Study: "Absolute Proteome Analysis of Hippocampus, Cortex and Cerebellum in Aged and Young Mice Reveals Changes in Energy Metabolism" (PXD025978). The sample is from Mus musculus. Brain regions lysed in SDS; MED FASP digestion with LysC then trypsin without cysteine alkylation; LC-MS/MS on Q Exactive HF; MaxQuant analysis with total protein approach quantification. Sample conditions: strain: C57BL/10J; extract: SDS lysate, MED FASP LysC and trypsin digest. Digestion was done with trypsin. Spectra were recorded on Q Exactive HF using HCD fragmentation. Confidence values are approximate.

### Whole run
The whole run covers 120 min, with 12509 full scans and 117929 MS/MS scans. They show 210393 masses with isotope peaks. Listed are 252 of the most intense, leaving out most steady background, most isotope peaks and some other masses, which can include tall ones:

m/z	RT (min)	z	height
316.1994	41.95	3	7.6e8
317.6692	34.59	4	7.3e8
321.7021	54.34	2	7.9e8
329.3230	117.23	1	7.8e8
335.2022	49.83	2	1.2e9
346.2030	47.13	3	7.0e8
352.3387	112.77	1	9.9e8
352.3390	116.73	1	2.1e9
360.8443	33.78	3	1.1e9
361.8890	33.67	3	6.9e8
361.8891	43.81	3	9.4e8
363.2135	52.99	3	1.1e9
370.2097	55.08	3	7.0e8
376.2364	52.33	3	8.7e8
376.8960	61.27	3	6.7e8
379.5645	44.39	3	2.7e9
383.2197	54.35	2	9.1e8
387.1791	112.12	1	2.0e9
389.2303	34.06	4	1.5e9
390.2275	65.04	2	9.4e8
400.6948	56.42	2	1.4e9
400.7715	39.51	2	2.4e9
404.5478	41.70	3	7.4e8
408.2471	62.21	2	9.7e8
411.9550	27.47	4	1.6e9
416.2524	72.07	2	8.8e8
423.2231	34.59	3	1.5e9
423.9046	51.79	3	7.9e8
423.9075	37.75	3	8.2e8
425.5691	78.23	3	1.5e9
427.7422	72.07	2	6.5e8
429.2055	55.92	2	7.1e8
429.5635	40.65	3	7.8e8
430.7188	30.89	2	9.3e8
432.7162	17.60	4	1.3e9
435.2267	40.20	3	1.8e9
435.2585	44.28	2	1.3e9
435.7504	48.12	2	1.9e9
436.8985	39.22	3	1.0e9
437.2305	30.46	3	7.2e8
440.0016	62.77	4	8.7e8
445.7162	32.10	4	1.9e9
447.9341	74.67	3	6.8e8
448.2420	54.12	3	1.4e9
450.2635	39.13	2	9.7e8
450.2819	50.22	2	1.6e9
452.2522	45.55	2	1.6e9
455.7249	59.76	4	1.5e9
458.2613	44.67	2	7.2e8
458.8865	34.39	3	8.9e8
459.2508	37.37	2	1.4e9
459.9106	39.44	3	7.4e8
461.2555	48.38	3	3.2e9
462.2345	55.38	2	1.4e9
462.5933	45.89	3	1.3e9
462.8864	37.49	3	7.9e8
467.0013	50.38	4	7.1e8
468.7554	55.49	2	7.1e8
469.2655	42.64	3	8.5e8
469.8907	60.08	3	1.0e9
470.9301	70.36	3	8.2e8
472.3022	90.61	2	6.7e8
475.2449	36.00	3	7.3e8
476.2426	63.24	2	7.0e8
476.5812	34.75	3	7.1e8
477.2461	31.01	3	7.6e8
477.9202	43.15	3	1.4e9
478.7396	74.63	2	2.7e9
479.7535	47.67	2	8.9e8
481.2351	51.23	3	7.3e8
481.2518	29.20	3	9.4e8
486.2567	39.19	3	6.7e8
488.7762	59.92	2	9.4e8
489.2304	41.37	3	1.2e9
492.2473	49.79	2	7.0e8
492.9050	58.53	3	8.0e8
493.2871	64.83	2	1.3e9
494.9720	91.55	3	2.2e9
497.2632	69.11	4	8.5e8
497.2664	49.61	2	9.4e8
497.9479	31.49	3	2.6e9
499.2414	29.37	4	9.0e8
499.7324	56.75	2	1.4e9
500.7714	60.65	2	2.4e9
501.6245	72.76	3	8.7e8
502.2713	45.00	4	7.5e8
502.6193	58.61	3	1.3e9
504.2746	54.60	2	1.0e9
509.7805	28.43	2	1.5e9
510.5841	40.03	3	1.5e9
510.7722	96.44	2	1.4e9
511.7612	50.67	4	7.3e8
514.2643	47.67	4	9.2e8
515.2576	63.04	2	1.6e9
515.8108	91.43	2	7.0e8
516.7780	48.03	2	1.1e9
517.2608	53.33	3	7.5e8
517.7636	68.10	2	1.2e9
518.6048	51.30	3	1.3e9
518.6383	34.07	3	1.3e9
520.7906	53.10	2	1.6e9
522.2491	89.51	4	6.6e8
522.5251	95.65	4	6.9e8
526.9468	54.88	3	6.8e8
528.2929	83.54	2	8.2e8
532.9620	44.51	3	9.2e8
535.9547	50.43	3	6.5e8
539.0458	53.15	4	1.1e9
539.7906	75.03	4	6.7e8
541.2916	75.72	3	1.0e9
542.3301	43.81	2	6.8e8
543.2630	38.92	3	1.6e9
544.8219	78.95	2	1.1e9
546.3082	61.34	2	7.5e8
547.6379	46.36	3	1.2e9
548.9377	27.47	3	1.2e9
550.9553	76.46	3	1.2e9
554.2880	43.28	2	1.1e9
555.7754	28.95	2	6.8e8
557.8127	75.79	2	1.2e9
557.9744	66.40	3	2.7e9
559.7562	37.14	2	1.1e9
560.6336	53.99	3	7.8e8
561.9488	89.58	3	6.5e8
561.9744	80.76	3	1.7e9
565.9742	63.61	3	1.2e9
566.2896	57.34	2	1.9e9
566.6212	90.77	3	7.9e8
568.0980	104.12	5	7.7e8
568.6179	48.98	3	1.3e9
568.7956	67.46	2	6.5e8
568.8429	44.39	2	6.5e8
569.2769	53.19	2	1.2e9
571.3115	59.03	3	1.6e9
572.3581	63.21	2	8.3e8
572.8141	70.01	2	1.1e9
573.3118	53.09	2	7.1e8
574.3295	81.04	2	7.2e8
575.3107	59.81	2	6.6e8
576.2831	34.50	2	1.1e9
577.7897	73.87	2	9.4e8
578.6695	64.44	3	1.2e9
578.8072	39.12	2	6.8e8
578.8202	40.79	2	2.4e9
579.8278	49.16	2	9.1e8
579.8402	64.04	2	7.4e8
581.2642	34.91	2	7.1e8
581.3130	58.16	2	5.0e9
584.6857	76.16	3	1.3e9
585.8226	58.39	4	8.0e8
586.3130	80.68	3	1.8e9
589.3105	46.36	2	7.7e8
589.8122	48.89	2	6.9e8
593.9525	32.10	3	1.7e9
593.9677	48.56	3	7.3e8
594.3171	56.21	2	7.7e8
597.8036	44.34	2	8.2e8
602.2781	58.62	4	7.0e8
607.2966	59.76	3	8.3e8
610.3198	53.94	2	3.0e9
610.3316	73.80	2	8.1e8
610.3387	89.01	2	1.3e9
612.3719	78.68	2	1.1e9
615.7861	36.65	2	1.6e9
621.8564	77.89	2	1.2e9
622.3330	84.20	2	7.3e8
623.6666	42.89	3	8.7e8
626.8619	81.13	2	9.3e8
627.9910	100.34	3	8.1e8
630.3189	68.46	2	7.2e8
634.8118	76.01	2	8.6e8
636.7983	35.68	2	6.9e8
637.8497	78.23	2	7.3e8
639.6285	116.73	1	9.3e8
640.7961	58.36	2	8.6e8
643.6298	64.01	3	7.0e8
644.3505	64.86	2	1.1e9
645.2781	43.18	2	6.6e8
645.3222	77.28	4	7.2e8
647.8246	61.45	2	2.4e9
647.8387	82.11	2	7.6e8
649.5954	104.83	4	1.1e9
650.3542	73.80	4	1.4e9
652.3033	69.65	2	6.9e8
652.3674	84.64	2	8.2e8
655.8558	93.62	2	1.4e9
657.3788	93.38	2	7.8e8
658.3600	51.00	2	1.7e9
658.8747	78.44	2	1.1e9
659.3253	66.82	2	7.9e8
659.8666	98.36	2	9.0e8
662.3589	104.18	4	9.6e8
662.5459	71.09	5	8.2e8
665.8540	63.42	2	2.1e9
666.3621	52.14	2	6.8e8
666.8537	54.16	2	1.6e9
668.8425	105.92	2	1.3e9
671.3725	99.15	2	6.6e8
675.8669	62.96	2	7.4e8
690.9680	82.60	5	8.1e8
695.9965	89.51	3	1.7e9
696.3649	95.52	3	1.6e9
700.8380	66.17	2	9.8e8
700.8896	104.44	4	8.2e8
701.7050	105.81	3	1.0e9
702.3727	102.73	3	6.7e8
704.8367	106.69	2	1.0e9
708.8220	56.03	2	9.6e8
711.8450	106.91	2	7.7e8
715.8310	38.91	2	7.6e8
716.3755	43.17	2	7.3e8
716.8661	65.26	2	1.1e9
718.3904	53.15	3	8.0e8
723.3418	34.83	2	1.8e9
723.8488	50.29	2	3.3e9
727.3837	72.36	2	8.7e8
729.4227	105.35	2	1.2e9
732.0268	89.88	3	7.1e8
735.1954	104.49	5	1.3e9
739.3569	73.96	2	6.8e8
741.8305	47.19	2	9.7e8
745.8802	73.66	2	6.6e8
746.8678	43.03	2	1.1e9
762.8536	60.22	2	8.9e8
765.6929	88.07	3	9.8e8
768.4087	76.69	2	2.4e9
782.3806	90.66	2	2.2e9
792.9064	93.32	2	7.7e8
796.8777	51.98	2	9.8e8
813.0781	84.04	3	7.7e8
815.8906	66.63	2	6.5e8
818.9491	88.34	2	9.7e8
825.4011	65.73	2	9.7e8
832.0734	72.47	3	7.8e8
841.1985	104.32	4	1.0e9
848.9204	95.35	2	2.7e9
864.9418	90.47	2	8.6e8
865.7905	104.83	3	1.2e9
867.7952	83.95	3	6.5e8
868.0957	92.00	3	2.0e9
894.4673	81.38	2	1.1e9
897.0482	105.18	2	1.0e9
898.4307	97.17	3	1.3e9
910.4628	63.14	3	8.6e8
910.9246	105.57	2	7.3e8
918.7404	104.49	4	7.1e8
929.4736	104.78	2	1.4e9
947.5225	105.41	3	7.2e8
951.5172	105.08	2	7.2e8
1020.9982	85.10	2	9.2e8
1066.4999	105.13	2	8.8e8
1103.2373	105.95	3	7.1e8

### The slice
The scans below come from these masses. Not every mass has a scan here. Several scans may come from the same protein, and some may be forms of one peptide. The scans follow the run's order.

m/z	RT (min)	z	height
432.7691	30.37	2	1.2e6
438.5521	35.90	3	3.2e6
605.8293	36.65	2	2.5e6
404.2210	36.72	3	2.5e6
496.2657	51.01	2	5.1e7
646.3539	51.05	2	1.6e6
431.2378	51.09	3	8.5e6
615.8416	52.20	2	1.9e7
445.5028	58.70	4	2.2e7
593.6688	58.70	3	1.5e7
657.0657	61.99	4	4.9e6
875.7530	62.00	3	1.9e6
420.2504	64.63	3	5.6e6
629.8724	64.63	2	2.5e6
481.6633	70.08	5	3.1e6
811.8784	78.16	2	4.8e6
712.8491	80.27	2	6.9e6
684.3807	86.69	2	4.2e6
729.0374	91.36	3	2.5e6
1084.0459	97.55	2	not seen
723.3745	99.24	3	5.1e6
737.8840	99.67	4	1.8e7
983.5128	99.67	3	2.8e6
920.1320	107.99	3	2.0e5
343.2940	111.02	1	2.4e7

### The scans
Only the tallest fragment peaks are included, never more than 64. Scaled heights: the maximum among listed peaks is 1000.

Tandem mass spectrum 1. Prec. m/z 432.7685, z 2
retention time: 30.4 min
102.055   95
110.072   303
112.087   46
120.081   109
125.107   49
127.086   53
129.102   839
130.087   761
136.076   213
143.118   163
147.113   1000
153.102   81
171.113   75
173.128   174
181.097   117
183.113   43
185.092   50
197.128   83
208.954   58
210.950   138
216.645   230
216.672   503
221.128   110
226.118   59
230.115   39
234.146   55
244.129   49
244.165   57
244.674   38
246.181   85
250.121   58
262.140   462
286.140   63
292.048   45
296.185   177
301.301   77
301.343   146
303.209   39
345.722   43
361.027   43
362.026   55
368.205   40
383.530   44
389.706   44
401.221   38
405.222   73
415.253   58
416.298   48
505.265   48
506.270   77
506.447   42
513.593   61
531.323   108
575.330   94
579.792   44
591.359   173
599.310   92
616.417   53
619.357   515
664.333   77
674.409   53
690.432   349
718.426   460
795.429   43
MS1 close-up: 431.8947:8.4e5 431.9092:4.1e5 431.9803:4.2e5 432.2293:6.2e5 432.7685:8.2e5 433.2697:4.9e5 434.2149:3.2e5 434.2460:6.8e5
Annotated peaks: 147.113 -> y1 +K, 246.181 -> y2 +V, 616.417 -> y5 +RTL, 405.222 -> b3 +TFR, 506.270 -> b4 +T, 619.357 -> b5 +L, 718.426 -> b6 +V, 129.102 -> y1-H2O, 130.087 -> y1-NH3, 221.128 -> a2, 591.359 -> a5, 690.432 -> a6, 112.087 -> imm R-NH3, 120.081 -> imm F
Peptide candidates:
#1 TFRTLVK - very high
From: Voltage-dependent calcium channel subunit alpha-2/delta-1 (Cacna2d1, O08532)

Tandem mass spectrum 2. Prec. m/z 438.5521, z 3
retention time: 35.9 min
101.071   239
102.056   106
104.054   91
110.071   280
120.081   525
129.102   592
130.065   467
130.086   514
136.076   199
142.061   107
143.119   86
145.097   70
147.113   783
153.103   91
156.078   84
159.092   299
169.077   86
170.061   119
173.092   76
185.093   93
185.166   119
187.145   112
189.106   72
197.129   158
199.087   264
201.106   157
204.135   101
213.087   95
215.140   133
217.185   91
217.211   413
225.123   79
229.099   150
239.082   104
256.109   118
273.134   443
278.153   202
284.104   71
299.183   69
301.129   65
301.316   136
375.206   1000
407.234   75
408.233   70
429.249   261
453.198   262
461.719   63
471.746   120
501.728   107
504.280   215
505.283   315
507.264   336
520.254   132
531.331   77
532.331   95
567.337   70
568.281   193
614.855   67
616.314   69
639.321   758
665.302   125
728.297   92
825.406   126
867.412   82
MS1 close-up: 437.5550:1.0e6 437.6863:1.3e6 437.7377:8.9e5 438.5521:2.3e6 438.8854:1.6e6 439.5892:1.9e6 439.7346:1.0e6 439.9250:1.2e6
Annotated peaks: 147.113 -> y1 +K, 278.153 -> y2 +M, 375.206 -> y3 +P, 471.746 -> y8++, 507.264 -> y9++ +A, 301.129 -> b2 +NW, 129.102 -> y1-H2O, 130.086 -> y1-NH3, 284.104 -> b2-NH3, 273.134 -> a2, 299.183 -> int AAR, 101.071 -> imm Q, 104.054 -> imm M, 159.092 -> imm W
Peptide candidates:
#1 NWAARQPDPMK - very high
From: Arginine-hydroxylase NDUFAF5, mitochondrial (Ndufaf5, A2APY7)

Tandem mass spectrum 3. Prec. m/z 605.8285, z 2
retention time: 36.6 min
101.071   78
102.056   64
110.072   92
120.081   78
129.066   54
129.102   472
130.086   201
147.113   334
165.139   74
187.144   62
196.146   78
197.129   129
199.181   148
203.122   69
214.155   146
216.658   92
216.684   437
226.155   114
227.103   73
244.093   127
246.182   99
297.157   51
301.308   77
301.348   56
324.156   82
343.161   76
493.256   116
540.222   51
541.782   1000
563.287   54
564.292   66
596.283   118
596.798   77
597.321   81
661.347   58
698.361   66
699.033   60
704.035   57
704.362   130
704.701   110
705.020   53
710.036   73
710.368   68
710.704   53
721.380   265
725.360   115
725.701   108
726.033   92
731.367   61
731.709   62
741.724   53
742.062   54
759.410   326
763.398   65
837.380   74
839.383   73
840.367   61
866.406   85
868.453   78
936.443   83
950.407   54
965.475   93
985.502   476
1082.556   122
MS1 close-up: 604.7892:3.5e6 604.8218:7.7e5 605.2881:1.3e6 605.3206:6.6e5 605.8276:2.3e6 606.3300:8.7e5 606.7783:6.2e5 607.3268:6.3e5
Annotated peaks: 147.113 -> y1 +K, 246.182 -> y2 +V, 759.410 -> y7, 985.502 -> y9 +PE, 493.256 -> y9++, 1082.556 -> y10 +P, 541.782 -> y10++, 226.155 -> b2 +KP, 866.406 -> b8, 965.475 -> b9 +V, 129.102 -> y1-H2O, 130.086 -> y1-NH3, 597.321 -> precursor-NH3++, 324.156 -> int PPE, 102.056 -> imm E
Peptide candidates:
#1 KPPEPGMEVVK - very high
From: Phosphoribosylformylglycinamidine synthase (Pfas, Q5SUR0)

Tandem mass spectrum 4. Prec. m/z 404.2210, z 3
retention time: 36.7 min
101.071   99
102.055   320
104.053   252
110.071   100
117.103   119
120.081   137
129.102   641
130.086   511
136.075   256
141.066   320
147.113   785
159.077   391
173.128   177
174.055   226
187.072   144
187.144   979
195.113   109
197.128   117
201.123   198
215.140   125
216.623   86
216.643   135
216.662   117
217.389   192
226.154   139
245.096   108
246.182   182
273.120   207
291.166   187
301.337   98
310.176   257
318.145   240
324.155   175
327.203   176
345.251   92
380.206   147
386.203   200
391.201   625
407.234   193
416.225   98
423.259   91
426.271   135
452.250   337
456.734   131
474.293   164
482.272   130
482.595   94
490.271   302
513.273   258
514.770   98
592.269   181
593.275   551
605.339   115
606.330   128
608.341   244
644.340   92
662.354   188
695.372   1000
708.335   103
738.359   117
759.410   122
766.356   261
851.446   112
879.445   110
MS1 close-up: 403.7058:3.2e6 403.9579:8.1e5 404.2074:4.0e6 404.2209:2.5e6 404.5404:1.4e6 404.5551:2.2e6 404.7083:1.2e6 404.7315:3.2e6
The same neutral mass as scan 3, at another charge and at about the same time. Shared peaks include that scan's b2, y1, y2 and y7.
Annotated peaks: 147.113 -> y1 +K, 246.182 -> y2 +V, 345.251 -> y3 +V, 173.128 -> y3++, 474.293 -> y4 +E, 605.339 -> y5 +M, 662.354 -> y6 +G, 759.410 -> y7 +P, 380.206 -> y7++, 226.154 -> b2 +KP, 452.250 -> b4 +PE, 606.330 -> b6 +PG, 129.102 -> y1-H2O, 130.086 -> y1-NH3, 644.340 -> y6-H2O, 324.155 -> int PPE, 102.055 -> imm E, 104.053 -> imm M
Peptide candidates:
#1 KPPEPGMEVVK - very high
From: Phosphoribosylformylglycinamidine synthase (Pfas, Q5SUR0)

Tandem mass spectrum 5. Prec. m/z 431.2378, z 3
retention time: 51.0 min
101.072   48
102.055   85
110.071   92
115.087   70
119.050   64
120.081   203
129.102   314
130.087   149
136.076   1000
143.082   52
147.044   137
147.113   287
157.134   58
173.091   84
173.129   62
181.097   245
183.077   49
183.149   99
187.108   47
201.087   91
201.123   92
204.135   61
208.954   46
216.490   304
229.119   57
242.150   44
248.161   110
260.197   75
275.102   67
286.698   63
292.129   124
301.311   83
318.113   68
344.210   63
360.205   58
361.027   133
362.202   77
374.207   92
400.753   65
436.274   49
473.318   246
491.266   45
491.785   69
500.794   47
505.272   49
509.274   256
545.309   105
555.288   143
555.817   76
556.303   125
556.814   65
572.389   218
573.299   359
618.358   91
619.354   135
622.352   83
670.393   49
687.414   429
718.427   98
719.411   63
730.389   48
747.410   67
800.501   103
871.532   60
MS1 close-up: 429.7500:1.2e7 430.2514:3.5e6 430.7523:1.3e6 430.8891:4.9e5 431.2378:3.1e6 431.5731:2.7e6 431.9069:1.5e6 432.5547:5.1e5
Annotated peaks: 147.113 -> y1 +K, 204.135 -> y2 +G, 473.318 -> y4 +IR, 572.389 -> y5 +V, 286.698 -> y5++, 687.414 -> y6 +D, 344.210 -> y6++, 800.501 -> y7 +L, 400.753 -> y7++, 871.532 -> y8 +A, 436.274 -> y8++, 500.794 -> y9++ +E, 292.129 -> b2 +YQ, 573.299 -> b10++, 129.102 -> y1-H2O, 130.087 -> y1-NH3, 187.108 -> y2-NH3, 670.393 -> y6-NH3, 491.785 -> y9-H2O++, 555.817 -> y10-H2O++, 556.303 -> y10-NH3++, 275.102 -> b2-NH3, 173.091 -> int EA-CO, 183.077 -> int EA-H2O, 201.087 -> int EA, 201.123 -> int LD-CO, 229.119 -> int LD, 101.072 -> imm Q, 102.055 -> imm E, 136.076 -> imm Y
Peptide candidates:
#1 YQEALDVIRGK - very high
From: N-alpha-acetyltransferase 25, NatB auxiliary subunit (Naa25, Q8BWZ3)

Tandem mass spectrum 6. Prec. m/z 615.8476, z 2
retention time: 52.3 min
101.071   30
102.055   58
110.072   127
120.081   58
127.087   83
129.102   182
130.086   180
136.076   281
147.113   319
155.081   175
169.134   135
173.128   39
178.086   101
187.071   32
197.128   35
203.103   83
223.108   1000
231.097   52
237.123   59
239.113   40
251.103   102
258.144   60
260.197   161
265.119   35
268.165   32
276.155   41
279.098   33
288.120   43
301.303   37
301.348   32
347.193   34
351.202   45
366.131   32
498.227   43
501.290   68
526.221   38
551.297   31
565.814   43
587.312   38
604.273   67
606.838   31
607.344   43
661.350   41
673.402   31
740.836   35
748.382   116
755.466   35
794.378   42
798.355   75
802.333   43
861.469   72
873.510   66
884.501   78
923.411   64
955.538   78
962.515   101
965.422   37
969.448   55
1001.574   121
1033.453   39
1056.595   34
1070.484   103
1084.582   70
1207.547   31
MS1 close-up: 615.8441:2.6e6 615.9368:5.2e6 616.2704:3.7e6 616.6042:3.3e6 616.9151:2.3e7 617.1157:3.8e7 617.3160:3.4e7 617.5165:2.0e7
Annotated peaks: 147.113 -> y1 +K, 276.155 -> y2 +E, 347.193 -> y3 +A, 755.466 -> b7, 884.501 -> b8 +E, 955.538 -> b9 +A, 1084.582 -> b10 +E, 129.102 -> y1-H2O, 130.086 -> y1-NH3, 258.144 -> y2-H2O, 606.838 -> precursor-H2O++, 102.055 -> imm E, 607.344 -> precursor-H2O++ isotope
Peptide candidates:
#1 ALVRLAMEAEK - high
From: Voltage-dependent calcium channel subunit alpha-2/delta-1 (Cacna2d1, O08532)

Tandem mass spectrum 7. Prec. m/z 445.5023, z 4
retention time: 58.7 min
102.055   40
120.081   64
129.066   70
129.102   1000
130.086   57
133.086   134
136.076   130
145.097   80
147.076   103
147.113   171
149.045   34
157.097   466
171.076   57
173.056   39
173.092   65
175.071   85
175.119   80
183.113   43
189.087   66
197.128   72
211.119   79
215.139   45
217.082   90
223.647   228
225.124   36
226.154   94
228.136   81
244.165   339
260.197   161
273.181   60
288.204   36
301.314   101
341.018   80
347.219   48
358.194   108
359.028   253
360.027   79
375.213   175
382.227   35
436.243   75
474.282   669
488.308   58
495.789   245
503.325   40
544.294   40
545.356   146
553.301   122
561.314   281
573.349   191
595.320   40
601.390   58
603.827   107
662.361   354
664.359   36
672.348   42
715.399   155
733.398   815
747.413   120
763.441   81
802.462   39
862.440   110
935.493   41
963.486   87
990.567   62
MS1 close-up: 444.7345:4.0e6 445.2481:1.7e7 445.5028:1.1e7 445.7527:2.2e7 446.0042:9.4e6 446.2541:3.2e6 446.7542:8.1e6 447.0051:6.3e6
Annotated peaks: 147.113 -> y1 +K, 244.165 -> y2 +P, 763.441 -> y6, 382.227 -> y6++, 990.567 -> y9 +GGI, 495.789 -> y9++, 553.301 -> y10++ +D, 603.827 -> y11++ +T, 375.213 -> b3 +ARF, 474.282 -> b4 +V, 573.349 -> b5 +V, 129.102 -> y1-H2O, 130.086 -> y1-NH3, 226.154 -> y2-H2O, 544.294 -> y10-H2O++, 211.119 -> b2-NH3, 347.219 -> a3, 545.356 -> a5, 120.081 -> imm F, 136.076 -> imm Y
Peptide candidates:
#1 ARFVVTDGGITRVYPK - very high
From: Voltage-dependent calcium channel subunit alpha-2/delta-1 (Cacna2d1, O08532)

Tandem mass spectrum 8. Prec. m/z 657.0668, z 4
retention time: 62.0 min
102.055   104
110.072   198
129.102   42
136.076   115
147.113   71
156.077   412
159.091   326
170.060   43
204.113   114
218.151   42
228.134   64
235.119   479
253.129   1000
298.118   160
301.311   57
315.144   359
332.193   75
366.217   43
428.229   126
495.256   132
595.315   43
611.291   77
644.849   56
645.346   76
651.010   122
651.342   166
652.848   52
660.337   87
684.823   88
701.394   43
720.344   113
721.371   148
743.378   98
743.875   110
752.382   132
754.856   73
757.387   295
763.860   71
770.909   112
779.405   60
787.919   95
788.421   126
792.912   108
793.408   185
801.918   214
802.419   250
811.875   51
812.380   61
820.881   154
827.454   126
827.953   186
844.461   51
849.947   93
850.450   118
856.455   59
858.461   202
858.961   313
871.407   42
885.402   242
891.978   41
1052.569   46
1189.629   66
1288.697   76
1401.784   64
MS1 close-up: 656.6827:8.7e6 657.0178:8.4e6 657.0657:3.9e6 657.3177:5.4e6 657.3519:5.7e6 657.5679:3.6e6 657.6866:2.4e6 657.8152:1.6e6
Annotated peaks: 147.113 -> y1 +K, 218.151 -> y2 +A, 332.193 -> y3 +N, 495.256 -> y4 +Y, 757.387 -> y6 +VY, 856.455 -> y7 +V, 228.134 -> b2 +VQ, 611.291 -> b10++, 684.823 -> b11++ +F, 720.344 -> b12++ +A, 763.860 -> b13++ +S, 820.881 -> b14++ +N, 885.402 -> b15++ +E, 129.102 -> y1-H2O, 754.856 -> b13-H2O++, 811.875 -> b14-H2O++, 102.055 -> imm E, 110.072 -> imm H, 136.076 -> imm Y, 159.091 -> imm W, 812.380 -> b14-H2O++ isotope
Peptide candidates:
#1 VQAAHQWREDFASNEVVYYNAK - very high
From: Voltage-dependent calcium channel subunit alpha-2/delta-1 (Cacna2d1, O08532)

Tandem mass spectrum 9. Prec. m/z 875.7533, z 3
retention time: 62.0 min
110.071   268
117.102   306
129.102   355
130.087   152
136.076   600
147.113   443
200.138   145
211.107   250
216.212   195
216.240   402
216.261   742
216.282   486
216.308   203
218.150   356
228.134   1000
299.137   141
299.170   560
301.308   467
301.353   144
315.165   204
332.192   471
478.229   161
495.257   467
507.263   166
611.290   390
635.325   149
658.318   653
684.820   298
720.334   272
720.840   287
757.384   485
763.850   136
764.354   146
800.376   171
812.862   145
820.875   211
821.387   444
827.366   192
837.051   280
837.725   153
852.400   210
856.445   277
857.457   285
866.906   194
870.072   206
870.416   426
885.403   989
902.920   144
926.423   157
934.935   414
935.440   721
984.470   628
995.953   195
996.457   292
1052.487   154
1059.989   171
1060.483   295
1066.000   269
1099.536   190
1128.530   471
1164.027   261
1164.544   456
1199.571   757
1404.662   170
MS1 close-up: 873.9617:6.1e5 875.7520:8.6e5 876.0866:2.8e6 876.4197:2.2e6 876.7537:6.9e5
The same neutral mass as scan 8, at another charge and at about the same time. Recurring here: scan 8's b14++, b15++, y1, y2, y3, y4, y6 and y7.
Annotated peaks: 147.113 -> y1 +K, 218.150 -> y2 +A, 332.192 -> y3 +N, 495.257 -> y4 +Y, 658.318 -> y5 +Y, 757.384 -> y6 +V, 856.445 -> y7 +V, 1099.536 -> y9 +NE, 1404.662 -> y12 +FAS, 902.920 -> y15++ +RED, 995.953 -> y16++ +W, 1059.989 -> y17++ +Q, 1128.530 -> y18++ +H, 1164.027 -> y19++ +A, 1199.571 -> y20++ +A, 228.134 -> b2 +VQ, 299.170 -> b3 +A, 507.263 -> b5 +AH, 635.325 -> b6 +Q, 611.290 -> b10++, 684.820 -> b11++ +F, 720.334 -> b12++ +A, 763.850 -> b13++ +S, 820.875 -> b14++ +N, 885.403 -> b15++ +E, 934.935 -> b16++ +V, 984.470 -> b17++ +V, 1066.000 -> b18++ +Y, 129.102 -> y1-H2O, 130.087 -> y1-NH3, 315.165 -> y3-NH3, 478.229 -> y4-NH3, 211.107 -> b2-NH3, 926.423 -> b16-NH3++, 200.138 -> a2, 870.072 -> precursor-NH3+++, 110.071 -> imm H, 136.076 -> imm Y, 720.840 -> b12++ isotope, 764.354 -> b13++ isotope, 935.440 -> b16++ isotope, 996.457 -> y16++ isotope, 1060.483 -> y17++ isotope
Peptide candidates:
#1 VQAAHQWREDFASNEVVYYNAK - very high
From: Voltage-dependent calcium channel subunit alpha-2/delta-1 (Cacna2d1, O08532)

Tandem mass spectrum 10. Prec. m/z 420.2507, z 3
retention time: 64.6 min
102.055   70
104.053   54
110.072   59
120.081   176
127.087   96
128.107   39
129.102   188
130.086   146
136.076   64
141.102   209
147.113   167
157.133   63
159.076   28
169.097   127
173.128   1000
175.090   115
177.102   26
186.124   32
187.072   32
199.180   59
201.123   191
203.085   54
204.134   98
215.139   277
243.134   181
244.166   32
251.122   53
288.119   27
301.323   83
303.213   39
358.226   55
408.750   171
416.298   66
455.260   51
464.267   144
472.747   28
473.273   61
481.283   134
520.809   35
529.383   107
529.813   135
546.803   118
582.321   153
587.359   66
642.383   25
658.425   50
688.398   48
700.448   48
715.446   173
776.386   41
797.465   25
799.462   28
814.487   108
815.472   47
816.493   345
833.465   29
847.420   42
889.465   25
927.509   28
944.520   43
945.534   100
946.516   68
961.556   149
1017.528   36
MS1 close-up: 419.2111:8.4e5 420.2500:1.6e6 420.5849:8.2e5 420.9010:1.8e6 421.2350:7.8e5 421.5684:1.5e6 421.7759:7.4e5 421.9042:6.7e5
Annotated peaks: 147.113 -> y1 +K, 303.213 -> y2 +R, 416.298 -> y3 +L, 529.383 -> y4 +L, 658.425 -> y5 +E, 715.446 -> y6 +G, 358.226 -> y6++, 816.493 -> y7 +T, 408.750 -> y7++, 945.534 -> y8 +E, 473.273 -> y8++, 529.813 -> y9++ +L, 201.123 -> b2 +SL, 129.102 -> y1-H2O, 130.086 -> y1-NH3, 799.462 -> y7-NH3, 464.267 -> y8-H2O++, 520.809 -> y9-H2O++, 173.128 -> a2, 159.076 -> int TG, 187.072 -> int GE, 215.139 -> int LE-CO, 243.134 -> int LE, 288.119 -> int ETG, 102.055 -> imm E
Peptide candidates:
#1 SLLETGELLRK - very high
From: N-alpha-acetyltransferase 25, NatB auxiliary subunit (Naa25, Q8BWZ3)

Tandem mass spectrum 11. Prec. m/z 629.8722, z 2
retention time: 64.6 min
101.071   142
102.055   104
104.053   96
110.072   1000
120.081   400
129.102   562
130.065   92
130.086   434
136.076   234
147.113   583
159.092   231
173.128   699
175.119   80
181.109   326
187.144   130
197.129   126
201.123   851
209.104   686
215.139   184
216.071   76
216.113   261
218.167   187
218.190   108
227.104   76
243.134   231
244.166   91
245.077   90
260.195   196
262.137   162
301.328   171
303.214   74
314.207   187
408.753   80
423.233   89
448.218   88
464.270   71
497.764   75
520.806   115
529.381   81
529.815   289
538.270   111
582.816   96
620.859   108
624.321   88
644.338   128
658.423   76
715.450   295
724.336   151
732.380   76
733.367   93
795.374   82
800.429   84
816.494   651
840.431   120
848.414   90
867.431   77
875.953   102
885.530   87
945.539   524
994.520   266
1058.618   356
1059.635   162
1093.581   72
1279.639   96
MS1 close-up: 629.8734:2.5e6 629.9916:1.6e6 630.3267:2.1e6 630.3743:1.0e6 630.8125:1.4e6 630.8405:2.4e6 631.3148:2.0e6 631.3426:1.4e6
The same neutral mass as scan 10, in a different charge state and at about the same time. Recurring here: scan 10's y2, y4, y5, y6, y7, y7++, y8 and y9++.
Annotated peaks: 147.113 -> y1 +K, 303.214 -> y2 +R, 529.381 -> y4 +LL, 658.423 -> y5 +E, 715.450 -> y6 +G, 816.494 -> y7 +T, 408.753 -> y7++, 945.539 -> y8 +E, 1058.618 -> y9 +L, 529.815 -> y9++, 201.123 -> b2 +SL, 314.207 -> b3 +L, 129.102 -> y1-H2O, 130.086 -> y1-NH3, 464.270 -> y8-H2O++, 520.806 -> y9-H2O++, 173.128 -> a2, 620.859 -> precursor-H2O++, 102.055 -> imm E
Peptide candidates:
#1 SLLETGELLRK - very high
From: N-alpha-acetyltransferase 25, NatB auxiliary subunit (Naa25, Q8BWZ3)

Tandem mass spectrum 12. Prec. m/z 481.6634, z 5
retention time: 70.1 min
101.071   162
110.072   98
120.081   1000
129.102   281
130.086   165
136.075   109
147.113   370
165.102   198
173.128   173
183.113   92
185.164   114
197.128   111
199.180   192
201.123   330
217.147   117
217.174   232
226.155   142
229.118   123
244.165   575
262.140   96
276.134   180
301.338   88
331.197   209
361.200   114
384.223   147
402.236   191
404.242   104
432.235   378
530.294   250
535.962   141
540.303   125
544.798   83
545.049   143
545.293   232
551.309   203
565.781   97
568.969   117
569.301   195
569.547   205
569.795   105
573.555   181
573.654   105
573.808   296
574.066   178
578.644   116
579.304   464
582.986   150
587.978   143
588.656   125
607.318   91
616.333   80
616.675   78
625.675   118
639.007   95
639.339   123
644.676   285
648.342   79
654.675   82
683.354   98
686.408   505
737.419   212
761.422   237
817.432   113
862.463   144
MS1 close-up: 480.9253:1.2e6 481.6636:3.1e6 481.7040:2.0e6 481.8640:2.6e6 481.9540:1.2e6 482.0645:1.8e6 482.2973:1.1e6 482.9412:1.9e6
Annotated peaks: 147.113 -> y1 +K, 244.165 -> y2 +P, 331.197 -> y3 +S, 402.236 -> y4 +A, 530.294 -> y6 +GA, 229.118 -> b2 +ID, 817.432 -> b12++, 545.293 -> b12+++, 582.986 -> b13+++ +I, 625.675 -> b14+++ +Q, 644.676 -> b15+++ +G, 129.102 -> y1-H2O, 130.086 -> y1-NH3, 226.155 -> y2-H2O, 384.223 -> y4-H2O, 201.123 -> a2, 101.071 -> imm Q, 136.075 -> imm Y
Peptide candidates:
#1 IDLYDVRRRPWYIQGAASPK - high
From: Voltage-dependent calcium channel subunit alpha-2/delta-1 (Cacna2d1, O08532)

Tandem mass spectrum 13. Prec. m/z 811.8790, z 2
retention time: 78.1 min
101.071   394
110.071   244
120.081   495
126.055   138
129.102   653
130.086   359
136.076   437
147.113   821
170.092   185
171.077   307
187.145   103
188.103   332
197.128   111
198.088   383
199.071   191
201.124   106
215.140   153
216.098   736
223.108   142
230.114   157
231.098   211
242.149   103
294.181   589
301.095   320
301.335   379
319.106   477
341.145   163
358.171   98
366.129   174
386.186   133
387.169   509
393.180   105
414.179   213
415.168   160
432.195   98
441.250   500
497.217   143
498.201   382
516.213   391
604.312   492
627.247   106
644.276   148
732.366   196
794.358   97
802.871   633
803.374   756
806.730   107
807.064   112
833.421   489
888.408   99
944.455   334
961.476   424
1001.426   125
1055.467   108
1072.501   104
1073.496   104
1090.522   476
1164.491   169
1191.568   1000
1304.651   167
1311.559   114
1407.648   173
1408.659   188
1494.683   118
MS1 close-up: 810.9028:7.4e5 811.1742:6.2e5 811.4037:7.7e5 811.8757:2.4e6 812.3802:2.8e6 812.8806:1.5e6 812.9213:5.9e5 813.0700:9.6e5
Annotated peaks: 147.113 -> y1 +K, 294.181 -> y2 +F, 441.250 -> y3 +F, 604.312 -> y4 +Y, 732.366 -> y5 +Q, 833.421 -> y6 +T, 961.476 -> y7 +Q, 1090.522 -> y8 +E, 1191.568 -> y9 +T, 1304.651 -> y10 +I, 1407.648 -> y11 +C, 1494.683 -> y12 +S, 216.098 -> b2 +QS, 319.106 -> b3 +C, 432.195 -> b4 +I, 129.102 -> y1-H2O, 130.086 -> y1-NH3, 944.455 -> y7-NH3, 1072.501 -> y8-H2O, 1073.496 -> y8-NH3, 198.088 -> b2-H2O, 199.071 -> b2-NH3, 301.095 -> b3-H2O, 414.179 -> b4-H2O, 415.168 -> b4-NH3, 516.213 -> b5-NH3, 644.276 -> b6-H2O, 1001.426 -> b9-H2O, 1164.491 -> b10-H2O, 1311.559 -> b11-H2O, 101.071 -> a1, 188.103 -> a2, 802.871 -> precursor-H2O++, 803.374 -> precursor-NH3++, 187.145 -> int IT-CO, 197.128 -> int IT-H2O, 215.140 -> int IT, 230.114 -> int QT, 231.098 -> int TE, 358.171 -> int QTQ, 393.180 -> int TQY, 120.081 -> imm F, 136.076 -> imm Y, 1408.659 -> y11 isotope
Peptide candidates:
#1 QSCITEQTQYFFK - very high
From: Voltage-dependent calcium channel subunit alpha-2/delta-1 (Cacna2d1, O08532)

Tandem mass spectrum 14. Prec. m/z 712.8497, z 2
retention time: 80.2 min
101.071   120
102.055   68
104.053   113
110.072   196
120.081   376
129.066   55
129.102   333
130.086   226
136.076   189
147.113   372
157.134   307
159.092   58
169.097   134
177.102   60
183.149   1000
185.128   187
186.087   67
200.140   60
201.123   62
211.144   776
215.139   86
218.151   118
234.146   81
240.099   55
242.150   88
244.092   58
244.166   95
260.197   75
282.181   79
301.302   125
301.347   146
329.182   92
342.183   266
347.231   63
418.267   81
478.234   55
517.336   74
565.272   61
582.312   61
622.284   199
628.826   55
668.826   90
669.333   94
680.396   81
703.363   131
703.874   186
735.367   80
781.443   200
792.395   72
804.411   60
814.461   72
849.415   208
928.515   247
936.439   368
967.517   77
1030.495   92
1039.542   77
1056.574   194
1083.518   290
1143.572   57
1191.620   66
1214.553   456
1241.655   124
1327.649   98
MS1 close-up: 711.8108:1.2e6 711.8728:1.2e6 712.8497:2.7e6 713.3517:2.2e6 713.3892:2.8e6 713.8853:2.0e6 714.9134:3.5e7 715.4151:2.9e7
Annotated peaks: 147.113 -> y1 +K, 218.151 -> y2 +A, 478.234 -> y4 +ME, 565.272 -> y5 +S, 622.284 -> y6 +G, 735.367 -> y7 +I, 792.395 -> y8 +G, 849.415 -> y9 +G, 936.439 -> y10 +S, 1083.518 -> y11 +F, 1214.553 -> y12 +M, 1327.649 -> y13 +I, 211.144 -> b2 +PI, 342.183 -> b3 +M, 129.102 -> y1-H2O, 130.086 -> y1-NH3, 200.140 -> y2-H2O, 201.123 -> y2-NH3, 329.182 -> y3-H2O, 183.149 -> a2, 102.055 -> imm E, 104.053 -> imm M, 120.081 -> imm F
Peptide candidates:
#1 PIMFSGGIGSMEAK - very high
From: Phosphoribosylformylglycinamidine synthase (Pfas, Q5SUR0)

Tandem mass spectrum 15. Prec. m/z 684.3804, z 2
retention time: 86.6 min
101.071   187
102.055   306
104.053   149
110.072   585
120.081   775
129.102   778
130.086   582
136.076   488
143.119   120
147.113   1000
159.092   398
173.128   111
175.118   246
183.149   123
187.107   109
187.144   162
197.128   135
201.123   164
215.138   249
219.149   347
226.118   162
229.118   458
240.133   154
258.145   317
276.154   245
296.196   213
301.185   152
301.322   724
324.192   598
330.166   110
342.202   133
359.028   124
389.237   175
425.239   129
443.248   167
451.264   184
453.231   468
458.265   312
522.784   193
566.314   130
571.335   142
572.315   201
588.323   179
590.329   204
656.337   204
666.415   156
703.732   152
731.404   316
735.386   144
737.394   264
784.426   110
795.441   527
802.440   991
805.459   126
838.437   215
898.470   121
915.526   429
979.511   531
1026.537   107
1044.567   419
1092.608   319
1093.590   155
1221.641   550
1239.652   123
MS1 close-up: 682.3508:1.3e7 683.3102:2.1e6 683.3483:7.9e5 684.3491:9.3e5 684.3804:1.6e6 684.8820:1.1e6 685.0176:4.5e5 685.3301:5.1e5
Annotated peaks: 147.113 -> y1 +K, 276.154 -> y2 +E, 389.237 -> y3 +I, 731.404 -> y6 +ARD, 802.440 -> y7 +A, 915.526 -> y8 +I, 458.265 -> y8++, 1044.567 -> y9 +E, 522.784 -> y9++, 572.315 -> y10++ +V, 324.192 -> b3 +(-17.03)-QLV, 453.231 -> b4 +E, 566.314 -> b5 +I, 979.511 -> b9, 1092.608 -> b10 +I, 1221.641 -> b11 +E, 129.102 -> y1-H2O, 130.086 -> y1-NH3, 258.145 -> y2-H2O, 784.426 -> y7-H2O, 197.128 -> a2, 296.196 -> a3, 425.239 -> a4, 201.123 -> int VE-CO, 229.118 -> int VE, 342.202 -> int LVE, 101.071 -> imm Q, 102.055 -> imm E
Peptide candidates:
#1 (-17.03)-QLVEIAARDIEK - very high
From: Voltage-dependent calcium channel subunit alpha-2/delta-1 (Cacna2d1, O08532)

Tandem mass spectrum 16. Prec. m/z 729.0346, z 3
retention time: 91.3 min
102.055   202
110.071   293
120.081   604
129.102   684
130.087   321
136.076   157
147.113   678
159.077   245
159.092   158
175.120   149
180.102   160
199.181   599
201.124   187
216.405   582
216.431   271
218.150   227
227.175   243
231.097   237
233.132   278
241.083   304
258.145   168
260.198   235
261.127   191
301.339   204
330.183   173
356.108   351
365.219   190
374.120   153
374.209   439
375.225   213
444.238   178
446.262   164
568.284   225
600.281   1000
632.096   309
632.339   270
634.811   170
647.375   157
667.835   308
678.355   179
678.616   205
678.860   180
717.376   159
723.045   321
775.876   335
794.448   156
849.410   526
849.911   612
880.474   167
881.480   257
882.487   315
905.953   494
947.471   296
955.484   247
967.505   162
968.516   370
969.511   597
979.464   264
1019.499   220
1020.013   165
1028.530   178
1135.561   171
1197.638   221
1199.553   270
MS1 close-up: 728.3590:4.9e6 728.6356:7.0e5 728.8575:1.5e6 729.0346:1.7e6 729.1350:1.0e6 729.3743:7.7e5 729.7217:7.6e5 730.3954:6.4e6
Annotated peaks: 147.113 -> y1 +K, 218.150 -> y2 +A, 365.219 -> y3 +F, 667.835 -> y12++, 775.876 -> y14++ +TD, 849.410 -> y15++ +F, 905.953 -> y16++ +L, 979.464 -> y17++ +M(+15.99), 227.175 -> b2 +II, 374.209 -> b3 +M(+15.99), 1019.499 -> b18++, 129.102 -> y1-H2O, 130.087 -> y1-NH3, 201.124 -> y2-NH3, 947.471 -> y17-CH4SO++, 199.181 -> a2, 102.055 -> imm E, 120.081 -> imm F, 849.911 -> y15++ isotope
Peptide candidates:
#1 IIM(+15.99)LFTDGGEERAQEIFAK selected as M+1 - high
From: Voltage-dependent calcium channel subunit alpha-2/delta-1 (Cacna2d1, O08532)

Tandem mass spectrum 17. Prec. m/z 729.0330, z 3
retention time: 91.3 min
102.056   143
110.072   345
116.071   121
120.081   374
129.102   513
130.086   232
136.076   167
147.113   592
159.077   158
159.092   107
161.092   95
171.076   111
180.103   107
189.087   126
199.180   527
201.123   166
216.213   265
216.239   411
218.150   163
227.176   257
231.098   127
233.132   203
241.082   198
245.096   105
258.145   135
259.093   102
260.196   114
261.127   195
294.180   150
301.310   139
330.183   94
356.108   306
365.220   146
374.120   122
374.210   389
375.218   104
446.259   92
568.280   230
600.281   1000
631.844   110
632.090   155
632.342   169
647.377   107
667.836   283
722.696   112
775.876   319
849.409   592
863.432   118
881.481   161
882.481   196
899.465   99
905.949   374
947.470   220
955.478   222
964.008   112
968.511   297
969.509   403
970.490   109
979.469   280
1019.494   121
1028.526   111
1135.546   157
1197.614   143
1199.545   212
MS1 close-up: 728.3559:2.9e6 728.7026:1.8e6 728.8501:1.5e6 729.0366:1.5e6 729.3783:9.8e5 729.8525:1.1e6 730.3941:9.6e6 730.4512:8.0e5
Annotated peaks: 147.113 -> y1 +K, 218.150 -> y2 +A, 365.220 -> y3 +F, 667.836 -> y12++, 775.876 -> y14++ +TD, 849.409 -> y15++ +F, 905.949 -> y16++ +L, 979.469 -> y17++ +M(+15.99), 227.176 -> b2 +II, 374.210 -> b3 +M(+15.99), 1019.494 -> b18++, 129.102 -> y1-H2O, 130.086 -> y1-NH3, 201.123 -> y2-NH3, 947.470 -> y17-CH4SO++, 199.180 -> a2, 722.696 -> precursor-H2O+++, 102.056 -> imm E, 120.081 -> imm F
Peptide candidates:
#1 IIM(+15.99)LFTDGGEERAQEIFAK selected as M+1 - high
From: Voltage-dependent calcium channel subunit alpha-2/delta-1 (Cacna2d1, O08532)

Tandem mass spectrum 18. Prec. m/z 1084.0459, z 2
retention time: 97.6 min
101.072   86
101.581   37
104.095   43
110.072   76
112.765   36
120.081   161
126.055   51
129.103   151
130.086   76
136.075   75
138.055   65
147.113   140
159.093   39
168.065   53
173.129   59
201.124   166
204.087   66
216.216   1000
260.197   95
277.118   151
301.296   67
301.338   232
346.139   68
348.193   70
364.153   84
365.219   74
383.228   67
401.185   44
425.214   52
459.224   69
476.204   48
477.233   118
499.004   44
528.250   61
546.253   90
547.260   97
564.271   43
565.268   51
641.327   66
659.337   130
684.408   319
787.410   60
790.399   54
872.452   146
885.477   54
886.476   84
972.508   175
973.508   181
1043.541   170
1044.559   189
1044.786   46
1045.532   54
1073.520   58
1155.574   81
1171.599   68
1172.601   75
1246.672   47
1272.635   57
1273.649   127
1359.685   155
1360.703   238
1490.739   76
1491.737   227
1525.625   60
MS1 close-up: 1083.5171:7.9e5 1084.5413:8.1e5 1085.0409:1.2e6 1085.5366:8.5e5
Annotated peaks: 147.113 -> y1 +K, 260.197 -> y2 +L, 684.408 -> y6, 885.477 -> y8 +SN, 972.508 -> y9 +S, 1043.541 -> y10 +A, 1171.599 -> y11 +Q, 1272.635 -> y12 +T, 1359.685 -> y13 +S, 1490.739 -> y14 +M, 201.124 -> b2 +SL, 348.193 -> b3 +F, 477.233 -> b4 +E, 564.271 -> b5 +S, 129.103 -> y1-H2O, 130.086 -> y1-NH3, 459.224 -> b4-H2O, 546.253 -> b5-H2O, 659.337 -> b6-H2O, 173.129 -> a2, 346.139 -> int FES-H2O, 364.153 -> int FES, 425.214 -> int PNNV, 101.072 -> imm Q, 120.081 -> imm F, 973.508 -> y9 isotope, 1172.601 -> y11 isotope
Peptide candidates:
#1 SLFESIMSTQASSNPNNVLK - high
From: Phosphoribosylformylglycinamidine synthase (Pfas, Q5SUR0)

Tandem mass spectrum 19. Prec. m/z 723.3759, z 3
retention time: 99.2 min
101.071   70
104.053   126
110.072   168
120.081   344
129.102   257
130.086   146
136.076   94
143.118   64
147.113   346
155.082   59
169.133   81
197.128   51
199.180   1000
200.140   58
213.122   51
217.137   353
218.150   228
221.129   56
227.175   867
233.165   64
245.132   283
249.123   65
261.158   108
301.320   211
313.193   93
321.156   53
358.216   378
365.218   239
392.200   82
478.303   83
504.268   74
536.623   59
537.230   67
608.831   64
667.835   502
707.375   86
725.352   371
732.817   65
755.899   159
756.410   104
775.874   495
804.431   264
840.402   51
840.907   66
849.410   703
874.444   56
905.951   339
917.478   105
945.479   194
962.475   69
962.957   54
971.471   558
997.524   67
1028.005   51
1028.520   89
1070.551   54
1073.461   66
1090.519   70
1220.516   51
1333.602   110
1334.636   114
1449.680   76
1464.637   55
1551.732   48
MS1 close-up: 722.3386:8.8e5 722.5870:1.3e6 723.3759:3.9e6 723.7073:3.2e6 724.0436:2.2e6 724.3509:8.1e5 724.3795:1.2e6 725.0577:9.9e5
Annotated peaks: 147.113 -> y1 +K, 218.150 -> y2 +A, 365.218 -> y3 +F, 478.303 -> y4 +I, 667.835 -> y12++, 725.352 -> y13++ +D, 775.874 -> y14++ +T, 849.410 -> y15++ +F, 905.951 -> y16++ +L, 971.471 -> y17++ +M, 1028.005 -> y18++ +I, 227.175 -> b2 +II, 358.216 -> b3 +M, 129.102 -> y1-H2O, 130.086 -> y1-NH3, 200.140 -> y2-H2O, 840.402 -> y15-H2O++, 962.475 -> y17-H2O++, 962.957 -> y17-NH3++, 199.180 -> a2, 217.137 -> int IM-CO, 221.129 -> int FT-CO, 233.165 -> int LF-CO, 245.132 -> int IM, 249.123 -> int FT, 261.158 -> int LF, 392.200 -> int MLF, 101.071 -> imm Q, 104.053 -> imm M, 120.081 -> imm F, 840.907 -> y15-H2O++ isotope
Peptide candidates:
#1 IIMLFTDGGEERAQEIFAK - very high
From: Voltage-dependent calcium channel subunit alpha-2/delta-1 (Cacna2d1, O08532)

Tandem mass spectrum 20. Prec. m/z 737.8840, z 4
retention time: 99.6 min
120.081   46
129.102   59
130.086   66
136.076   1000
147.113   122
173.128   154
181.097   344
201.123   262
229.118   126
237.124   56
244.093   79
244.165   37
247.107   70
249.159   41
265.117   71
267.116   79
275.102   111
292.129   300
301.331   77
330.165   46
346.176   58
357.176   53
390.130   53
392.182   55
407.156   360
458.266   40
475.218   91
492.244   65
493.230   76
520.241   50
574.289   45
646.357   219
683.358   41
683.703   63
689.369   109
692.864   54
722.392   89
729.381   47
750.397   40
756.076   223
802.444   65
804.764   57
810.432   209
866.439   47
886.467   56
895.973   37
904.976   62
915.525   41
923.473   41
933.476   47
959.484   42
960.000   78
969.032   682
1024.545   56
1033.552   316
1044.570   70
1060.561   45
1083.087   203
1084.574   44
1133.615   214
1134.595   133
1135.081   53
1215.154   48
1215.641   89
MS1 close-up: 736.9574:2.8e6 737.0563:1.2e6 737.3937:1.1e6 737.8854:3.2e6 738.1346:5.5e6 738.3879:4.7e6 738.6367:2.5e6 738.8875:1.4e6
Compared with scan 15, this peptide measures about 1580.76 Da heavier. Shared peaks include that scan's y1, y7, y8, y8++ and y9.
Annotated peaks: 147.113 -> y1 +K, 802.444 -> y7, 915.525 -> y8 +I, 458.266 -> y8++, 1044.570 -> y9 +E, 969.032 -> y17++, 646.357 -> y17+++, 1033.552 -> y18++ +E, 689.369 -> y18+++, 1083.087 -> y19++ +V, 722.392 -> y19+++, 1133.615 -> y20++ +T, 756.076 -> y20+++, 810.432 -> y21+++ +Y, 886.467 -> y23+++ +DL, 292.129 -> b2 +YQ, 407.156 -> b3 +D, 520.241 -> b4 +L, 129.102 -> y1-H2O, 130.086 -> y1-NH3, 1024.545 -> y18-H2O++, 275.102 -> b2-NH3, 390.130 -> b3-NH3, 492.244 -> a4, 173.128 -> int TV-CO, 201.123 -> int TV, 229.118 -> int DL, 237.124 -> int YT-CO, 244.093 -> int QD, 247.107 -> int YT-H2O, 265.117 -> int YT, 330.165 -> int TVE, 357.176 -> int QDL, 392.182 -> int DLY, 493.230 -> int DLYT, 136.076 -> imm Y
Peptide candidates:
#1 YQDLYTVEPNNARQLVEIAARDIEK - high
From: Voltage-dependent calcium channel subunit alpha-2/delta-1 (Cacna2d1, O08532)

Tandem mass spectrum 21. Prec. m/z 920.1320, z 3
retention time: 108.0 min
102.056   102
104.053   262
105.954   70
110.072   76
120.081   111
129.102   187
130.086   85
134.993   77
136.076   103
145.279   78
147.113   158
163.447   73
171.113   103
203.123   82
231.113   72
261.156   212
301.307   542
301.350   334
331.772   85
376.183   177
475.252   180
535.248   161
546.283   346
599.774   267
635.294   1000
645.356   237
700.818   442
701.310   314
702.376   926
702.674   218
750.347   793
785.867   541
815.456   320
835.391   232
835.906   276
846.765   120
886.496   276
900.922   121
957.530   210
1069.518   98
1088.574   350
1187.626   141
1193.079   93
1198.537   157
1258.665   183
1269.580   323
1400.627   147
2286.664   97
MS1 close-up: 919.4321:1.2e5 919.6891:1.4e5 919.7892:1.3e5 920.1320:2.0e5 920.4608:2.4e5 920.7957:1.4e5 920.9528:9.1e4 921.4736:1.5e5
Annotated peaks: 147.113 -> y1 +K, 261.156 -> y3 +GG, 376.183 -> y4 +D, 475.252 -> y5 +V, 546.283 -> y6 +A, 645.356 -> y7 +V, 702.376 -> y8 +G, 815.456 -> y9 +L, 886.496 -> y10 +A, 957.530 -> y11 +A, 1088.574 -> y12 +M, 1187.626 -> y13 +V, 1258.665 -> y14 +A, 1069.518 -> b12, 1198.537 -> b13 +E, 1269.580 -> b14 +A, 1400.627 -> b15 +M, 129.102 -> y1-H2O, 130.086 -> y1-NH3, 171.113 -> int VA, 102.056 -> imm E, 104.053 -> imm M
Peptide candidates:
#1 LPGEGAALADACEAMVAVMAALGVAVDGGK selected as M+1 - high
From: Phosphoribosylformylglycinamidine synthase (Pfas, Q5SUR0)

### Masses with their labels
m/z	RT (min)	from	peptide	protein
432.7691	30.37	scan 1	TFRTLVK	Cacna2d1
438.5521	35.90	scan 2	NWAARQPDPMK	Ndufaf5
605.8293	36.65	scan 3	KPPEPGMEVVK	Pfas
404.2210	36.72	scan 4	KPPEPGMEVVK	Pfas
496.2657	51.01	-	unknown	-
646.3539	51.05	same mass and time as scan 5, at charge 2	YQEALDVIRGK	Naa25
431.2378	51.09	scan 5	YQEALDVIRGK	Naa25
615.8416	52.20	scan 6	ALVRLAMEAEK	Cacna2d1
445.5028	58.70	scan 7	ARFVVTDGGITRVYPK	Cacna2d1
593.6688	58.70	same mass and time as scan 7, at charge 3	ARFVVTDGGITRVYPK	Cacna2d1
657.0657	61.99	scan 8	VQAAHQWREDFASNEVVYYNAK	Cacna2d1
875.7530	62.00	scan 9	VQAAHQWREDFASNEVVYYNAK	Cacna2d1
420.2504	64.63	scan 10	SLLETGELLRK	Naa25
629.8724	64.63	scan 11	SLLETGELLRK	Naa25
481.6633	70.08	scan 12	IDLYDVRRRPWYIQGAASPK	Cacna2d1
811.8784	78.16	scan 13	QSCITEQTQYFFK	Cacna2d1
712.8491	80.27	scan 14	PIMFSGGIGSMEAK	Pfas
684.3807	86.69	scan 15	(-17.03)-QLVEIAARDIEK	Cacna2d1
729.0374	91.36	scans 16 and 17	IIM(+15.99)LFTDGGEERAQEIFAK selected as M+1	Cacna2d1
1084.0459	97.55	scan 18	SLFESIMSTQASSNPNNVLK	Pfas
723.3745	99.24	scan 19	IIMLFTDGGEERAQEIFAK	Cacna2d1
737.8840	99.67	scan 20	YQDLYTVEPNNARQLVEIAARDIEK	Cacna2d1
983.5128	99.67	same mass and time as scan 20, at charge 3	YQDLYTVEPNNARQLVEIAARDIEK	Cacna2d1
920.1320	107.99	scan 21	LPGEGAALADACEAMVAVMAALGVAVDGGK selected as M+1	Pfas
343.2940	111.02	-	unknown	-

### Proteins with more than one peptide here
- Scans 1, 6, 7, 8, 9, 12, 13, 15, 16, 17, 19 and 20: 9 peptides of Voltage-dependent calcium channel subunit alpha-2/delta-1 (Cacna2d1, O08532). These scans cover residues 64-88, 96-128, 233-252, 357-375, 587-593, 731-746 and 972-984 of its 1103 residues.
- Scans 3, 4, 14, 18 and 21: 4 peptides of Phosphoribosylformylglycinamidine synthase (Pfas, Q5SUR0). These scans cover residues 249-268, 423-436, 441-451 and 773-802 of its 1337 residues.
- Scans 5, 10 and 11: 2 peptides of N-alpha-acetyltransferase 25, NatB auxiliary subunit (Naa25, Q8BWZ3). These scans cover residues 209-219 and 952-962 of its 972 residues.